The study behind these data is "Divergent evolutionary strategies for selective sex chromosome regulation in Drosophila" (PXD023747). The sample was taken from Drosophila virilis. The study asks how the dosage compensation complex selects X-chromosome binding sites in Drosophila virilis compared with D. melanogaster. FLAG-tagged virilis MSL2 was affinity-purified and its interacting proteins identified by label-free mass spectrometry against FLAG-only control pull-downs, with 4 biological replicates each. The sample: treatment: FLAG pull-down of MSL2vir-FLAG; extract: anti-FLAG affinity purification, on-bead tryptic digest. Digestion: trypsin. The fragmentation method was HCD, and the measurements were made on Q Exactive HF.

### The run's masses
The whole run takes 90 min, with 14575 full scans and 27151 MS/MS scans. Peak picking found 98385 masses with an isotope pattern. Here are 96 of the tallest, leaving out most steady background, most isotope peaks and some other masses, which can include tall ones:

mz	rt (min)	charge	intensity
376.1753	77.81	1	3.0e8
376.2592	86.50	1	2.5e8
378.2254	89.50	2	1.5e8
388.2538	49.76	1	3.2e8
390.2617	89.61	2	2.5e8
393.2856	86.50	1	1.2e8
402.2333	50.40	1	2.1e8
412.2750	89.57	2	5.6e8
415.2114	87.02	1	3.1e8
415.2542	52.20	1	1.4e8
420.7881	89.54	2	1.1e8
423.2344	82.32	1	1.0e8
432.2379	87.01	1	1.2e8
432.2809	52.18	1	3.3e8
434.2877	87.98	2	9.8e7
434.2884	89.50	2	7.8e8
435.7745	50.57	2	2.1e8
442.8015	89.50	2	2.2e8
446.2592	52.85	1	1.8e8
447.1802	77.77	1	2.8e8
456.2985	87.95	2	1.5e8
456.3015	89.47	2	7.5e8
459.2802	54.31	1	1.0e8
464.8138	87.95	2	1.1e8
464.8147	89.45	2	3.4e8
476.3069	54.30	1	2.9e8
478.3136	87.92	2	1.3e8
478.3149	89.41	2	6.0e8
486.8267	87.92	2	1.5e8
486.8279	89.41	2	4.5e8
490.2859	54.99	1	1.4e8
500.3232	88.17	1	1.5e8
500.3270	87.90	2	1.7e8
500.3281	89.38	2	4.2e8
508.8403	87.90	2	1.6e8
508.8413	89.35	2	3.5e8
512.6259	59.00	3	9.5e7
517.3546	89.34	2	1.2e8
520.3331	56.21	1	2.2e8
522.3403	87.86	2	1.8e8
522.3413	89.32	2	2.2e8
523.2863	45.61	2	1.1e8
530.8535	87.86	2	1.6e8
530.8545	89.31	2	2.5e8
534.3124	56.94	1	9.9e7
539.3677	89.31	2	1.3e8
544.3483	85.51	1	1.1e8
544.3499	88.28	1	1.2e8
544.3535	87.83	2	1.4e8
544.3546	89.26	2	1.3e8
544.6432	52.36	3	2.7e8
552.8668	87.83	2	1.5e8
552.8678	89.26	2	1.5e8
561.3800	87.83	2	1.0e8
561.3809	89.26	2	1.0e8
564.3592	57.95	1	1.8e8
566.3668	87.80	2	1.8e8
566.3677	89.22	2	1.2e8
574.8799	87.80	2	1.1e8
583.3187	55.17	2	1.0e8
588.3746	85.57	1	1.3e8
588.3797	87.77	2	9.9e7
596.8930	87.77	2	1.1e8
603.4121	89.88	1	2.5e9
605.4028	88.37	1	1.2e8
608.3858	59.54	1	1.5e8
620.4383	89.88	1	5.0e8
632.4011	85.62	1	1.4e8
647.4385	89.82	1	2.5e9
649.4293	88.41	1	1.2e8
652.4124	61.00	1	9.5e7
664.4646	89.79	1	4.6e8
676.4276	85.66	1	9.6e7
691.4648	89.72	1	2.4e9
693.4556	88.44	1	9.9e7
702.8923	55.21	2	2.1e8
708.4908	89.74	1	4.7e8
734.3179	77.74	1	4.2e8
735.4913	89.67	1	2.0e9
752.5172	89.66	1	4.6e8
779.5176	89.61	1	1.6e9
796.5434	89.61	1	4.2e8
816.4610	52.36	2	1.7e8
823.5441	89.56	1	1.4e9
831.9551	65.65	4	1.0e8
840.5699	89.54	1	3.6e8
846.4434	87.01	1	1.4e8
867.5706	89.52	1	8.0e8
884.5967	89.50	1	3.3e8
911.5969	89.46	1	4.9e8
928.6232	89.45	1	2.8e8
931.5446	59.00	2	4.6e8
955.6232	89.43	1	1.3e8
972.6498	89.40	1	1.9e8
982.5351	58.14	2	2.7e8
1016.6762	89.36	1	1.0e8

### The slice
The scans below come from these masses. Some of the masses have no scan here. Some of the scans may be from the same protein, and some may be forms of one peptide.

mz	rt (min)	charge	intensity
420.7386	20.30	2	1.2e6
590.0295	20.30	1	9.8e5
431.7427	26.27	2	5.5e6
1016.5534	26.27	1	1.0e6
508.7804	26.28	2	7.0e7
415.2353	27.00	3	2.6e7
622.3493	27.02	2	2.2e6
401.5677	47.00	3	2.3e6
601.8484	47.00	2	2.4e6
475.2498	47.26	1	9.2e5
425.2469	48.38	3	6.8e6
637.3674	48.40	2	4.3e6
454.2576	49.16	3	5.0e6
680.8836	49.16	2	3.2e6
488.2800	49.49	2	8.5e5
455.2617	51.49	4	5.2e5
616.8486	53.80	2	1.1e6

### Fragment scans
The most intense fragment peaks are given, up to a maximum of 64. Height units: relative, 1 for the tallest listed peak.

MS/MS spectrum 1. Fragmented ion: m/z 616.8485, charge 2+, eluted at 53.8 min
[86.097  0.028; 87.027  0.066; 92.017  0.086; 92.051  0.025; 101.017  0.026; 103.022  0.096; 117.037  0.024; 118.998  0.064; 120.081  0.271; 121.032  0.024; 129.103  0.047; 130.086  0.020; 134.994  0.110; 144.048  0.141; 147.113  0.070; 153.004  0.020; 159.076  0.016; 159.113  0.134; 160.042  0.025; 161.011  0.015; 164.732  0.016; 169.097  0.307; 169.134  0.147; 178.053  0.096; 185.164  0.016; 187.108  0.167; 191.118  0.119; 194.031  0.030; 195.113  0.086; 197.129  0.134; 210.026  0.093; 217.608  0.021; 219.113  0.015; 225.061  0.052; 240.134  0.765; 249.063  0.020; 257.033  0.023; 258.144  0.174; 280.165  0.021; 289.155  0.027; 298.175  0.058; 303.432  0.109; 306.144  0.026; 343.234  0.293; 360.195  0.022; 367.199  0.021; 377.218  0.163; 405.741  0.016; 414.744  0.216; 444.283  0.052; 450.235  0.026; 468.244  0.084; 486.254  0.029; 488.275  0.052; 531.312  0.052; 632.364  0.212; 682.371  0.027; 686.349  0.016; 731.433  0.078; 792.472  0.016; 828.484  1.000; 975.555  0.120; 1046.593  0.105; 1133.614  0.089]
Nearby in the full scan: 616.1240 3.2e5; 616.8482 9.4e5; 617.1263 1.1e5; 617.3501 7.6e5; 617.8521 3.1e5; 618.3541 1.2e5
Fragment assignments: 828.484 y(8), 240.134 b(3)-18, 169.097 b(2)-18, 343.234 y(3), 120.081 F immonium, 414.744 y(8)^2, 632.364 y(6), 258.144 b(3), 187.108 b(2), 169.134 int. PV-28, 197.129 int. PV, 159.113 a(2), 975.555 y(9), 191.118 int. AF-28, 1046.593 y(10), 1133.614 y(11), 731.433 y(7), 147.113 y(1), 298.175 int. PVT, 531.312 y(5), 444.283 y(4), 488.275 y(9)^2, 129.103 y(1)-18, 486.254 int. PVTST, 306.144 int. SAF, 280.165 int. PVT-18, 130.086 y(1)-17, 159.076 int. SA, 405.741 y(8)-18^2, 219.113 int. AF
Leading candidate: VSAFPVTSTPVK
ID confidence: 99%
Source protein: Msl-2, isoform A (Dvir\msl-2, B4LSG7)

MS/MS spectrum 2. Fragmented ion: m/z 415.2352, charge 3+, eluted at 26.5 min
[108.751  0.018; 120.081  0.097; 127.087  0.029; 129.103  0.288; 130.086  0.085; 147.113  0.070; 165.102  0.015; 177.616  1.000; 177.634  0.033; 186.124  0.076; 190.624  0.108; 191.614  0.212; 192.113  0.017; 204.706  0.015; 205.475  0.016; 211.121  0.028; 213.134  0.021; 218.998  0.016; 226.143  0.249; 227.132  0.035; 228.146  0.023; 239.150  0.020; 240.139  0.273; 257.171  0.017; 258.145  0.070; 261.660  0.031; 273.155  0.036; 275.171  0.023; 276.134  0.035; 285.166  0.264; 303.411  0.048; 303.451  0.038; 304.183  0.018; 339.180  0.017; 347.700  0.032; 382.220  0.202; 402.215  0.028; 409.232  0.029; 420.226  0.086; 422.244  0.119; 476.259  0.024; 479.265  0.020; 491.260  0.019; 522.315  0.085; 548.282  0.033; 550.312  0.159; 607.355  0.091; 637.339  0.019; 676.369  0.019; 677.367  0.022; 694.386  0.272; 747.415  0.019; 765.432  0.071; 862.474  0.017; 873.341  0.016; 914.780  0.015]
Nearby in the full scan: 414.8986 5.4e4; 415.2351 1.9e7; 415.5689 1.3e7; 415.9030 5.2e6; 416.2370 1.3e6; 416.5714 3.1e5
Fragment assignments: 129.103 y(1)-18, 240.139 b(5)^2, 694.386 y(6), 285.166 b(3), 191.614 b(4)^2, 382.220 b(4), 550.312 b(6), 422.244 y(3), 120.081 F immonium, 607.355 y(5), 420.226 int. SGKF, 522.315 a(6), 130.086 y(1)-17, 186.124 int. GK, 765.432 y(7), 147.113 y(1), 258.145 y(2)-17, 273.155 int. SGK, 276.134 int. FQ, 347.700 y(6)^2, 409.232 parent-18^3, 211.121 b(2)-17, 476.259 b(10)-18^2, 228.146 b(2), 275.171 y(2), 677.367 y(6)-17, 479.265 b(5), 747.415 y(7)-18, 637.339 b(7), 676.369 y(6)-18, 304.183 y(5)^2, 339.180 y(6)-17^2, 862.474 y(8), 257.171 a(3)
Leading candidate: ARGPPASGKFQK
ID confidence: 99%
Source protein: Msl-2, isoform A (Dvir\msl-2, B4LSG7)

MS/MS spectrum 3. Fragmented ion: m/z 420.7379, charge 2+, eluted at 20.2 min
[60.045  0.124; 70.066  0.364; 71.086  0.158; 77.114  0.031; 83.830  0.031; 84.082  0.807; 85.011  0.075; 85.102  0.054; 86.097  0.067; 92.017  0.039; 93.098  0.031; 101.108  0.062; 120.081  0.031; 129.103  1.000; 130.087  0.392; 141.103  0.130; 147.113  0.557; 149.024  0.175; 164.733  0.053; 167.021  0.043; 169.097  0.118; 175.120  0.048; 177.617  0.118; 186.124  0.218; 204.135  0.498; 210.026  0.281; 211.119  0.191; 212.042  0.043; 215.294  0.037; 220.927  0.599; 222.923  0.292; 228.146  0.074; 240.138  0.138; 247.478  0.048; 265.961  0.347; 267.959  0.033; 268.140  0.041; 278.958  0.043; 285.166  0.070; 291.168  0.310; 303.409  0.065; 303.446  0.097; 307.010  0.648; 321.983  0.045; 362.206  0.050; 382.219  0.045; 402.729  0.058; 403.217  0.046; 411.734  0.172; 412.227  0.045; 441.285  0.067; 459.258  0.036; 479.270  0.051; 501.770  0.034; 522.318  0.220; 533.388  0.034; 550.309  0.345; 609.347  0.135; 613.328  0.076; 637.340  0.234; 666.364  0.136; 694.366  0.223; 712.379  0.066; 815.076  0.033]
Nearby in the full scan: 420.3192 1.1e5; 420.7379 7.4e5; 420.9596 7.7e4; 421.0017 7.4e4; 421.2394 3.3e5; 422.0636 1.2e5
Against scan 2, this peptide measures about 403.22 Da lighter. Recurring here: that scan's b(2), b(3), b(4), b(5), b(5)^2, b(6), b(7) and y(1). Shifted by that mass: scan 2's y(5) to 204.135 (y(2) here), y(6) to 291.168 (y(3) here), y(7) to 362.206 (y(4) here), y(8) to 459.258 (y(5) here).
Fragment assignments: 129.103 y(1)-18, 84.082 K-17 immonium, 147.113 y(1), 204.135 y(2), 130.087 y(1)-17, 70.066 P immonium, 550.309 b(6), 291.168 y(3), 637.340 b(7), 694.366 b(8), 522.318 a(6), 186.124 y(2)-18, 211.119 b(2)-17, 411.734 parent-18^2, 240.138 b(5)^2, 666.364 a(8), 609.347 a(7), 60.045 S immonium, 613.328 y(7), 228.146 b(2), 285.166 b(3), 101.108 K immonium, 479.270 b(5), 362.206 y(4), 382.219 b(4), 412.227 parent-17^2, 268.140 b(3)-17, 459.258 y(5)
Leading candidate: ARGPPASGK
ID confidence: 99%
Source protein: Msl-2, isoform A (Dvir\msl-2, B4LSG7)

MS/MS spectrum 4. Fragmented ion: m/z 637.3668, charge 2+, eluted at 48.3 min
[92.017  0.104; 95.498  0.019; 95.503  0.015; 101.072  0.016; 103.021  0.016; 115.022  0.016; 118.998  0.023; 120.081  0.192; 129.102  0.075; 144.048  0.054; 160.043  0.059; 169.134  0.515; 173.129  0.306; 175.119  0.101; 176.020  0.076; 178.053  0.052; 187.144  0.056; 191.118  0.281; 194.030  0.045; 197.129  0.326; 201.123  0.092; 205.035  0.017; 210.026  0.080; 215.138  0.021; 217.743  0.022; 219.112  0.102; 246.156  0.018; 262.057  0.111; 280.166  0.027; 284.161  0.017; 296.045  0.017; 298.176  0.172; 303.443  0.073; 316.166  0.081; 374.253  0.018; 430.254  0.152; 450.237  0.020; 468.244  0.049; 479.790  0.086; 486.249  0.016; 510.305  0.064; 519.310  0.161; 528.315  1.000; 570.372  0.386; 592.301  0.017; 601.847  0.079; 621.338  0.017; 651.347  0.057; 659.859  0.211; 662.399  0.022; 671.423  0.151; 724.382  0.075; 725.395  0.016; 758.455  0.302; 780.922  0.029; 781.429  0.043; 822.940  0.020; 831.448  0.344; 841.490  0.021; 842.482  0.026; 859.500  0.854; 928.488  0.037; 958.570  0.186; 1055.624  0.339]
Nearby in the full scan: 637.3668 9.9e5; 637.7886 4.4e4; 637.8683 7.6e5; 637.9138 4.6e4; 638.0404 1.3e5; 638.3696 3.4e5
Fragment assignments: 528.315 y(10)^2, 859.500 y(8), 169.134 int. PV-28, 570.372 y(5), 1055.624 y(10), 197.129 int. PV, 173.129 int. VT-28, 758.455 y(7), 191.118 a(2), 120.081 F immonium, 958.570 y(9), 298.176 int. PVT, 519.310 y(10)-18^2, 430.254 y(8)^2, 671.423 y(6), 219.112 b(2), 175.119 y(1), 201.123 int. VT, 479.790 y(9)^2, 316.166 b(3), 601.847 y(11)^2, 280.166 int. PVT-18, 842.482 y(8)-17, 841.490 y(8)-18, 246.156 y(2), 374.253 y(3)
Leading candidate: AFPVTSTPVKAR
ID confidence: 99%
Source protein: Msl-2, isoform A (Dvir\msl-2, B4LSG7)

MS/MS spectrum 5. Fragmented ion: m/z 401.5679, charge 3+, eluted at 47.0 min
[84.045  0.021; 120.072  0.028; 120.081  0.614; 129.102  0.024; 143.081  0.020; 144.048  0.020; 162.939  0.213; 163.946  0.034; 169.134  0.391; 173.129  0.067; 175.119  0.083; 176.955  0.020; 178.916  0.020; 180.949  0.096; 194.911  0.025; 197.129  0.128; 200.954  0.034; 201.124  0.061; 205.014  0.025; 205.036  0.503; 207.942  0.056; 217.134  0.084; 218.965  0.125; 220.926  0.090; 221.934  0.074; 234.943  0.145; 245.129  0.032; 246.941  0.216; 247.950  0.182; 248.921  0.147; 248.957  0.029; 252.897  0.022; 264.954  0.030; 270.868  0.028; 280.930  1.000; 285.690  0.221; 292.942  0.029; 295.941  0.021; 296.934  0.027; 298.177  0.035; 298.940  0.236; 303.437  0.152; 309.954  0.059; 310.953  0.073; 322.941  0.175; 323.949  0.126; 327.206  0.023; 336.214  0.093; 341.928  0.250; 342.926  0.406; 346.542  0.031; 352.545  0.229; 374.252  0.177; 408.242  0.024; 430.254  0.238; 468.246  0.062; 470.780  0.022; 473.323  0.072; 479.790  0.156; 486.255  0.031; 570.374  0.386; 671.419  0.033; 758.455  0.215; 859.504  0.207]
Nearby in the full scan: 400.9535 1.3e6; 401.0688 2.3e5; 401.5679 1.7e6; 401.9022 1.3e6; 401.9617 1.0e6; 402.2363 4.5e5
Relative to scan 4, the neutral mass is about 71.04 Da lighter. The peaks in common include that scan's y(1), y(3), y(5), y(6), y(7), y(8), y(8)^2 and y(9)^2. Shifted by that mass: scan 4's b(3) to 245.129 (b(2) here).
Fragment assignments: 120.081 F immonium, 570.374 y(5), 430.254 y(8)^2, 352.545 y(10)^3, 285.690 y(5)^2, 758.455 y(7), 859.504 y(8), 374.252 y(3), 479.790 y(9)^2, 336.214 y(6)^2, 217.134 a(2), 175.119 y(1), 473.323 y(4), 298.177 int. PVT, 671.419 y(6), 245.129 b(2), 486.255 int. PVTST, 327.206 y(6)-18^2, 470.780 y(9)-18^2
Leading candidate: FPVTSTPVKAR
ID confidence: 99%
Source protein: Msl-2, isoform A (Dvir\msl-2, B4LSG7)

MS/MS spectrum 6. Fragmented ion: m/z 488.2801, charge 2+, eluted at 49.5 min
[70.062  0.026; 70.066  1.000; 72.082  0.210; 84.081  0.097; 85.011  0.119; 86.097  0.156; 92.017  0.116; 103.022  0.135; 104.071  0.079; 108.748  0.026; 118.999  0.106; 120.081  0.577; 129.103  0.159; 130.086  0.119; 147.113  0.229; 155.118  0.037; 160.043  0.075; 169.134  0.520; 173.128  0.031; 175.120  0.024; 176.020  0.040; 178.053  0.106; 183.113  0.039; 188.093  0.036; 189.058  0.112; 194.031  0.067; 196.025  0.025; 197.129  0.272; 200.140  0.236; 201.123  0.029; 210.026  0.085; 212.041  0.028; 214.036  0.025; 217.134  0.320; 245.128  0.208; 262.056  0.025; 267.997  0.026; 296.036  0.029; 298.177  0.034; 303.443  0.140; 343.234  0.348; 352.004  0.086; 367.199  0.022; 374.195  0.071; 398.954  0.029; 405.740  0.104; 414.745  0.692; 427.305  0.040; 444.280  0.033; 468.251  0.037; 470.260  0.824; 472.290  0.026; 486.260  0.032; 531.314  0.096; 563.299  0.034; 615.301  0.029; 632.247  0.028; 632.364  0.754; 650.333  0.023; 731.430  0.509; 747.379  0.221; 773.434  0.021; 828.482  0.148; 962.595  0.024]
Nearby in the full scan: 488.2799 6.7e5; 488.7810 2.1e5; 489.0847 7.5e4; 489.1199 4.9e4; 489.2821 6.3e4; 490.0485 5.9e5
Relative to scan 5, this peptide measures about 227.14 Da lighter. Shared peaks include scan 5's b(2). Shifted by that mass: scan 5's y(3) to 147.113 (y(1) here), y(5) to 343.234 (y(3) here), y(6) to 444.280 (y(4) here), y(7) to 531.314 (y(5) here), y(8) to 632.364 (y(6) here).
Fragment assignments: 70.066 P immonium, 632.364 y(6), 414.745 y(8)^2, 120.081 F immonium, 169.134 int. PV-28, 731.430 y(7), 343.234 y(3), 217.134 a(2), 197.129 int. PV, 147.113 y(1), 72.082 V immonium, 245.128 b(2), 129.103 y(1)-18, 828.482 y(8), 130.086 y(1)-17, 405.740 y(8)-18^2, 84.081 K-17 immonium, 531.314 y(5), 183.113 int. VT-18, 298.177 int. PVT, 444.280 y(4), 486.260 int. PVTST, 173.128 int. VT-28, 201.123 int. VT
Leading candidate: FPVTSTPVK
ID confidence: 99%
Source protein: Msl-2, isoform A (Dvir\msl-2, B4LSG7)

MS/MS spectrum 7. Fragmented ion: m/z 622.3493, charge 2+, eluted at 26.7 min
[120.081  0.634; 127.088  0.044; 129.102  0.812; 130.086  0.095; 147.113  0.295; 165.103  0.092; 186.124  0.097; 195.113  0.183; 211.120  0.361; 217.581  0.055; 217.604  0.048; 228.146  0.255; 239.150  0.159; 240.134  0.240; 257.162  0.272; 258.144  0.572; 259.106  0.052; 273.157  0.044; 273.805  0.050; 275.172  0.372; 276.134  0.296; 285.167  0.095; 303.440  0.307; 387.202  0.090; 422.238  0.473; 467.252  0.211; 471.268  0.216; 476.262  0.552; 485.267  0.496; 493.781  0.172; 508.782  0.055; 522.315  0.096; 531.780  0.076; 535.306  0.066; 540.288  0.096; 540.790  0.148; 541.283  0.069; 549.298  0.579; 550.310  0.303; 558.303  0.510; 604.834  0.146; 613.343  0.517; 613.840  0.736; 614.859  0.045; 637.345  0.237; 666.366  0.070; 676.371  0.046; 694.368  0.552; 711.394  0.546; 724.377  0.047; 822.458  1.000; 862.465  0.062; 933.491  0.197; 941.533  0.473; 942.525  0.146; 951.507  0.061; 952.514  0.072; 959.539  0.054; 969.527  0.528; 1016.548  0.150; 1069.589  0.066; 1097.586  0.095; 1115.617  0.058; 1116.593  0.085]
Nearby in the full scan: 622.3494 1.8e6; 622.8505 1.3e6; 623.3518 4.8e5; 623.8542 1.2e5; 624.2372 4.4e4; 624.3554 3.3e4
The same neutral mass as scan 2, in a different charge state and at about the same time. The peaks in common include scan 2's b(2), b(3), b(6), b(7), y(1), y(2), y(3) and y(8).
Fragment assignments: 822.458 b(9), 129.102 y(1)-18, 613.840 parent-17^2, 120.081 F immonium, 549.298 b(11)^2, 258.144 y(2)-17, 476.262 b(10)-18^2, 694.368 b(8), 969.527 b(10), 613.343 parent-18^2, 485.267 b(10)^2, 941.533 y(9)-18, 422.238 y(3), 275.172 y(2), 211.120 b(2)-17, 550.310 b(6), 276.134 int. FQ, 147.113 y(1), 257.162 y(2)-18, 228.146 b(2), 637.345 b(7), 471.268 y(9)-18^2, 195.113 int. PP, 1016.548 y(10), 540.790 b(11)-17^2, 186.124 int. GK, 540.288 b(11)-18^2, 522.315 a(6), 285.167 b(3), 130.086 y(1)-17, 1097.586 b(11), 952.514 b(10)-17, 666.366 a(8), 1069.589 a(11), 862.465 y(8), 951.507 b(10)-18, 508.782 y(10)^2, 959.539 y(9), 676.371 y(6)-18, 273.157 int. SGK
Leading candidate: ARGPPASGKFQK
ID confidence: 99%
Source protein: Msl-2, isoform A (Dvir\msl-2, B4LSG7)

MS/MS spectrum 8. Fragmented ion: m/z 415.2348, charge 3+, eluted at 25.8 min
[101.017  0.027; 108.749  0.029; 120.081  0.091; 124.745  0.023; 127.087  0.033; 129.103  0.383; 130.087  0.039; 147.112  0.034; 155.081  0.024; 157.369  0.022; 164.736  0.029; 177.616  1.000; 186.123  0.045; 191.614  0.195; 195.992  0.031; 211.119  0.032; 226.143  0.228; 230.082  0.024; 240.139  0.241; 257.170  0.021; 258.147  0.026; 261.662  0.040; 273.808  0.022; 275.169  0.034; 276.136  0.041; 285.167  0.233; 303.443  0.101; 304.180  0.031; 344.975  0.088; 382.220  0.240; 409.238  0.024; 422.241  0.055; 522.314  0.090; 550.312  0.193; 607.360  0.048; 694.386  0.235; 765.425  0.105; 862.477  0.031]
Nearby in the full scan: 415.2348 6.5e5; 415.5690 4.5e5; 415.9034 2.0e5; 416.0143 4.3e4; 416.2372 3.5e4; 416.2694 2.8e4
The same precursor as scan 2. The peaks in common include scan 2's y(1), y(2), y(3), y(5), y(5)^2, y(6), y(7) and y(8).
Fragment assignments: 129.103 y(1)-18, 240.139 b(5)^2, 382.220 b(4), 694.386 y(6), 285.167 b(3), 191.614 b(4)^2, 550.312 b(6), 765.425 y(7), 120.081 F immonium, 522.314 a(6), 422.241 y(3), 607.360 y(5), 186.123 int. GK, 276.136 int. FQ, 130.087 y(1)-17, 147.112 y(1), 275.169 y(2), 127.087 int. GP-28, 211.119 b(2)-17, 862.477 y(8), 304.180 y(5)^2, 258.147 y(2)-17, 409.238 parent-18^3, 155.081 int. GP, 257.170 a(3)
Leading candidate: ARGPPASGKFQK
ID confidence: 99%
Source protein: Msl-2, isoform A (Dvir\msl-2, B4LSG7)

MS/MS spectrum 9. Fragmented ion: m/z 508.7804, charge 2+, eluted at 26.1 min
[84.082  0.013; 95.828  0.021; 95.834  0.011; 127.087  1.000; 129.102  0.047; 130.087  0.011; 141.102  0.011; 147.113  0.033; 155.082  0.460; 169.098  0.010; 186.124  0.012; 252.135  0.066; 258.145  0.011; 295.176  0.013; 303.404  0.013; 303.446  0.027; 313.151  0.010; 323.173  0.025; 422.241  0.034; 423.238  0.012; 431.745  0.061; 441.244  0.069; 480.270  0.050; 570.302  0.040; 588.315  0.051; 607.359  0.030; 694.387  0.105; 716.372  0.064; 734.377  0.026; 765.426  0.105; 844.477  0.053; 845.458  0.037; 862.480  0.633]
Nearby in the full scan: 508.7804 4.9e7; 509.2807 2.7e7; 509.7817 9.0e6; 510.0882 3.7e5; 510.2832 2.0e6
Against scan 8, the neutral mass is about 227.14 Da lighter. Recurring here: scan 8's y(1), y(3), y(5), y(6), y(7) and y(8). Shifted by that mass: that scan's b(4) to 155.082 (b(2) here), b(6) to 323.173 (b(4) here).
Fragment assignments: 127.087 a(2), 862.480 y(8), 155.082 b(2), 694.387 y(6), 765.426 y(7), 441.244 int. PASGK, 252.135 b(3), 431.745 y(8)^2, 844.477 y(8)-18, 588.315 int. PASGKF, 480.270 y(9)^2, 129.102 y(1)-18, 845.458 y(8)-17, 422.241 y(3), 147.113 y(1), 607.359 y(5), 323.173 b(4), 295.176 a(4), 84.082 K-17 immonium, 186.124 int. GK, 130.087 y(1)-17, 141.102 int. PA-28, 258.145 y(2)-17, 169.098 int. PA, 313.151 int. PASG
Leading candidate: GPPASGKFQK
ID confidence: 99%
Source protein: Msl-2, isoform A (Dvir\msl-2, B4LSG7)

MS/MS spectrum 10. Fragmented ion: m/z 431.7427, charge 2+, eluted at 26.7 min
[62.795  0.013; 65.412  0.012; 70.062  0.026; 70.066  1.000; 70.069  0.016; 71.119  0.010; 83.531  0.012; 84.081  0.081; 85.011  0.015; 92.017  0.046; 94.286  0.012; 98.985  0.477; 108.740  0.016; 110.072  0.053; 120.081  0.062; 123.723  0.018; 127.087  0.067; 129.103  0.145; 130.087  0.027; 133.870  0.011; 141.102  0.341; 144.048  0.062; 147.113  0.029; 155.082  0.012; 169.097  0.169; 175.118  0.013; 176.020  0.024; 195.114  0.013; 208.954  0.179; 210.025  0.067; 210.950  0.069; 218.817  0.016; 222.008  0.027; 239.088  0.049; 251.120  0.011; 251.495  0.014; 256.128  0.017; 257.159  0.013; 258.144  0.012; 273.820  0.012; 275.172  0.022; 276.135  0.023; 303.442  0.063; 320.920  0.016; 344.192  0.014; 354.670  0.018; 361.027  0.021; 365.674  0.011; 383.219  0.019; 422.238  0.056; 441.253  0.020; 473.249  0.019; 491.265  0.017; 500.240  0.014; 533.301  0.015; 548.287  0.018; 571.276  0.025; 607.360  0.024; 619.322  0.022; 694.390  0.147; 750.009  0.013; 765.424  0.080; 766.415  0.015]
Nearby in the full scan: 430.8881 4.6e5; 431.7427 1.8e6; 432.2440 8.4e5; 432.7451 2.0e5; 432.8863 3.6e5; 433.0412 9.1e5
Compared with scan 9, this peptide measures about 154.08 Da lighter. The two peak together, so the shorter may have broken off the longer in the ion source. Recurring here: scan 9's y(1), y(3), y(5), y(6) and y(7). Moved by the same mass: scan 9's b(4) to 169.097 (b(2) here).
Fragment assignments: 70.066 P immonium, 141.102 a(2), 169.097 b(2), 694.390 y(6), 129.103 y(1)-18, 84.081 K-17 immonium, 765.424 y(7), 120.081 F immonium, 422.238 y(3), 147.113 y(1), 130.087 y(1)-17, 571.276 b(6)-17, 607.360 y(5), 276.135 int. FQ, 275.172 y(2), 441.253 b(5), 383.219 y(7)^2, 256.128 b(3), 533.301 y(4)-17, 344.192 int. ASGK, 257.159 y(2)-18, 258.144 y(2)-17
Leading candidate: PASGKFQK
ID confidence: 98%
Source protein: Msl-2, isoform A (Dvir\msl-2, B4LSG7)

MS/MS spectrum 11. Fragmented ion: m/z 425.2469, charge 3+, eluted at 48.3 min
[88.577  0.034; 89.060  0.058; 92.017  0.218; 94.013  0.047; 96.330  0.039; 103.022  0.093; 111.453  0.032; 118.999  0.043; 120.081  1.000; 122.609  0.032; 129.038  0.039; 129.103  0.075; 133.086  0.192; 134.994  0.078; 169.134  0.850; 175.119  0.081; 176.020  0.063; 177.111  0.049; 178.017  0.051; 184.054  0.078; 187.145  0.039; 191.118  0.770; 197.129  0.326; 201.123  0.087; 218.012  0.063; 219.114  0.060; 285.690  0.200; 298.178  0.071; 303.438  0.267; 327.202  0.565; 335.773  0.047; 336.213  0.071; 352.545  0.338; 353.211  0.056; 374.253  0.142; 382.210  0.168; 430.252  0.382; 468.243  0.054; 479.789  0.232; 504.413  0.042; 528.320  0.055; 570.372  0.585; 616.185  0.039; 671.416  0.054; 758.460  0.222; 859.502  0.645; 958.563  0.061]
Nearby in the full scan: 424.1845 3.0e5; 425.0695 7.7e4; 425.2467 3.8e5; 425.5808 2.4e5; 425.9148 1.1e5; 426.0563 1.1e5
Same neutral mass as scan 4, in a different charge state and at about the same time. Recurring here: that scan's y(5), y(6), y(7), y(8), y(8)^2, y(9), y(9)^2 and y(10)^2.
Fragment assignments: 120.081 F immonium, 169.134 int. PV-28, 191.118 a(2), 859.502 y(8), 570.372 y(5), 327.202 y(6)-18^2, 430.252 y(8)^2, 352.545 y(10)^3, 197.129 int. PV, 479.789 y(9)^2, 758.460 y(7), 285.690 y(5)^2, 374.253 y(3), 201.123 int. VT, 175.119 y(1), 336.213 y(6)^2, 298.178 int. PVT, 958.563 y(9), 219.114 b(2), 528.320 y(10)^2, 671.416 y(6)
Leading candidate: AFPVTSTPVKAR
ID confidence: 99%
Source protein: Msl-2, isoform A (Dvir\msl-2, B4LSG7)

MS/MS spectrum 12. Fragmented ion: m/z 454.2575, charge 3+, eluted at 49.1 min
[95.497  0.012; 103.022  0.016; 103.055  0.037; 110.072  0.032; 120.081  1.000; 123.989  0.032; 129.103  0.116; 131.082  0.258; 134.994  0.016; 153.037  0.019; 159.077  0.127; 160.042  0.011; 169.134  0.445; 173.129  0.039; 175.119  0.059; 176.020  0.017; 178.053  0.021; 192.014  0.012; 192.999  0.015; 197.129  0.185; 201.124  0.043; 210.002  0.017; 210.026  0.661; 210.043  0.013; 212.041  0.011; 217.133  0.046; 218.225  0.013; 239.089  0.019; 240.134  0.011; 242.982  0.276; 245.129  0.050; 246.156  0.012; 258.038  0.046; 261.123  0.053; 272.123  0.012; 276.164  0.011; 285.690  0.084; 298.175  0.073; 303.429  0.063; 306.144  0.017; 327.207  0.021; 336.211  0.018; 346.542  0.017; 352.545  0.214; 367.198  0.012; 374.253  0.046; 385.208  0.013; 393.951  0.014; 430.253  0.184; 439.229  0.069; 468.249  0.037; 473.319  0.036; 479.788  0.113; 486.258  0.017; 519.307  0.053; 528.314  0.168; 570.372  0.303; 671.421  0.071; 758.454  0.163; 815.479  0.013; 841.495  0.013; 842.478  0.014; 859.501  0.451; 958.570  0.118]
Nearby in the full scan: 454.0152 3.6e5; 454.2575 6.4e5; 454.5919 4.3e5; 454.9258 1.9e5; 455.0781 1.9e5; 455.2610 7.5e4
Against scan 4, this peptide measures about 87.03 Da heavier. The peaks in common include that scan's y(5), y(6), y(7), y(8), y(8)^2, y(9), y(9)^2 and y(10)^2. Shifted by that mass: scan 4's b(2) to 306.144 (b(3) here).
Fragment assignments: 120.081 F immonium, 859.501 y(8), 169.134 int. PV-28, 570.372 y(5), 131.082 a(2), 352.545 y(10)^3, 197.129 int. PV, 430.253 y(8)^2, 528.314 y(10)^2, 758.454 y(7), 159.077 b(2), 958.570 y(9), 479.788 y(9)^2, 285.690 y(5)^2, 298.175 int. PVT, 671.421 y(6), 175.119 y(1), 519.307 y(10)-18^2, 245.129 int. FP, 374.253 y(3), 217.133 int. FP-28, 201.124 int. VT, 173.129 int. VT-28, 473.319 y(4), 327.207 y(6)-18^2, 336.211 y(6)^2, 486.258 int. PVTST, 306.144 b(3), 842.478 y(8)-17, 385.208 int. PVTS, 841.495 y(8)-18, 246.156 y(2)
Leading candidate: SAFPVTSTPVKAR
ID confidence: 99%
Source protein: Msl-2, isoform A (Dvir\msl-2, B4LSG7)

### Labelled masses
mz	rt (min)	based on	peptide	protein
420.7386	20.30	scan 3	ARGPPASGK	Dvir\msl-2
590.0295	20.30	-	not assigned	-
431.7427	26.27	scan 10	PASGKFQK	Dvir\msl-2
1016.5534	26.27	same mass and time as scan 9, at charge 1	GPPASGKFQK	Dvir\msl-2
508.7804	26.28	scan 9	GPPASGKFQK	Dvir\msl-2
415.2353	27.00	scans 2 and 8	ARGPPASGKFQK	Dvir\msl-2
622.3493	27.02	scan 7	ARGPPASGKFQK	Dvir\msl-2
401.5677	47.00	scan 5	FPVTSTPVKAR	Dvir\msl-2
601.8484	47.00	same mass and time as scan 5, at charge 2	FPVTSTPVKAR	Dvir\msl-2
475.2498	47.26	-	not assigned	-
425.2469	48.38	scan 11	AFPVTSTPVKAR	Dvir\msl-2
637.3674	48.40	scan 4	AFPVTSTPVKAR	Dvir\msl-2
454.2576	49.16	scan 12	SAFPVTSTPVKAR	Dvir\msl-2
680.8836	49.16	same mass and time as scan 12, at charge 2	SAFPVTSTPVKAR	Dvir\msl-2
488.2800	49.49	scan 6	FPVTSTPVK	Dvir\msl-2
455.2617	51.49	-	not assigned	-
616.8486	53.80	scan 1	VSAFPVTSTPVK	Dvir\msl-2

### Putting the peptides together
- Scans 1, 2, 3, 4, 5, 6, 7, 8, 9, 10, 11 and 12: 9 peptides of Msl-2, isoform A (Dvir\msl-2, B4LSG7). These scans cover residues 488-511 of its 812 residues.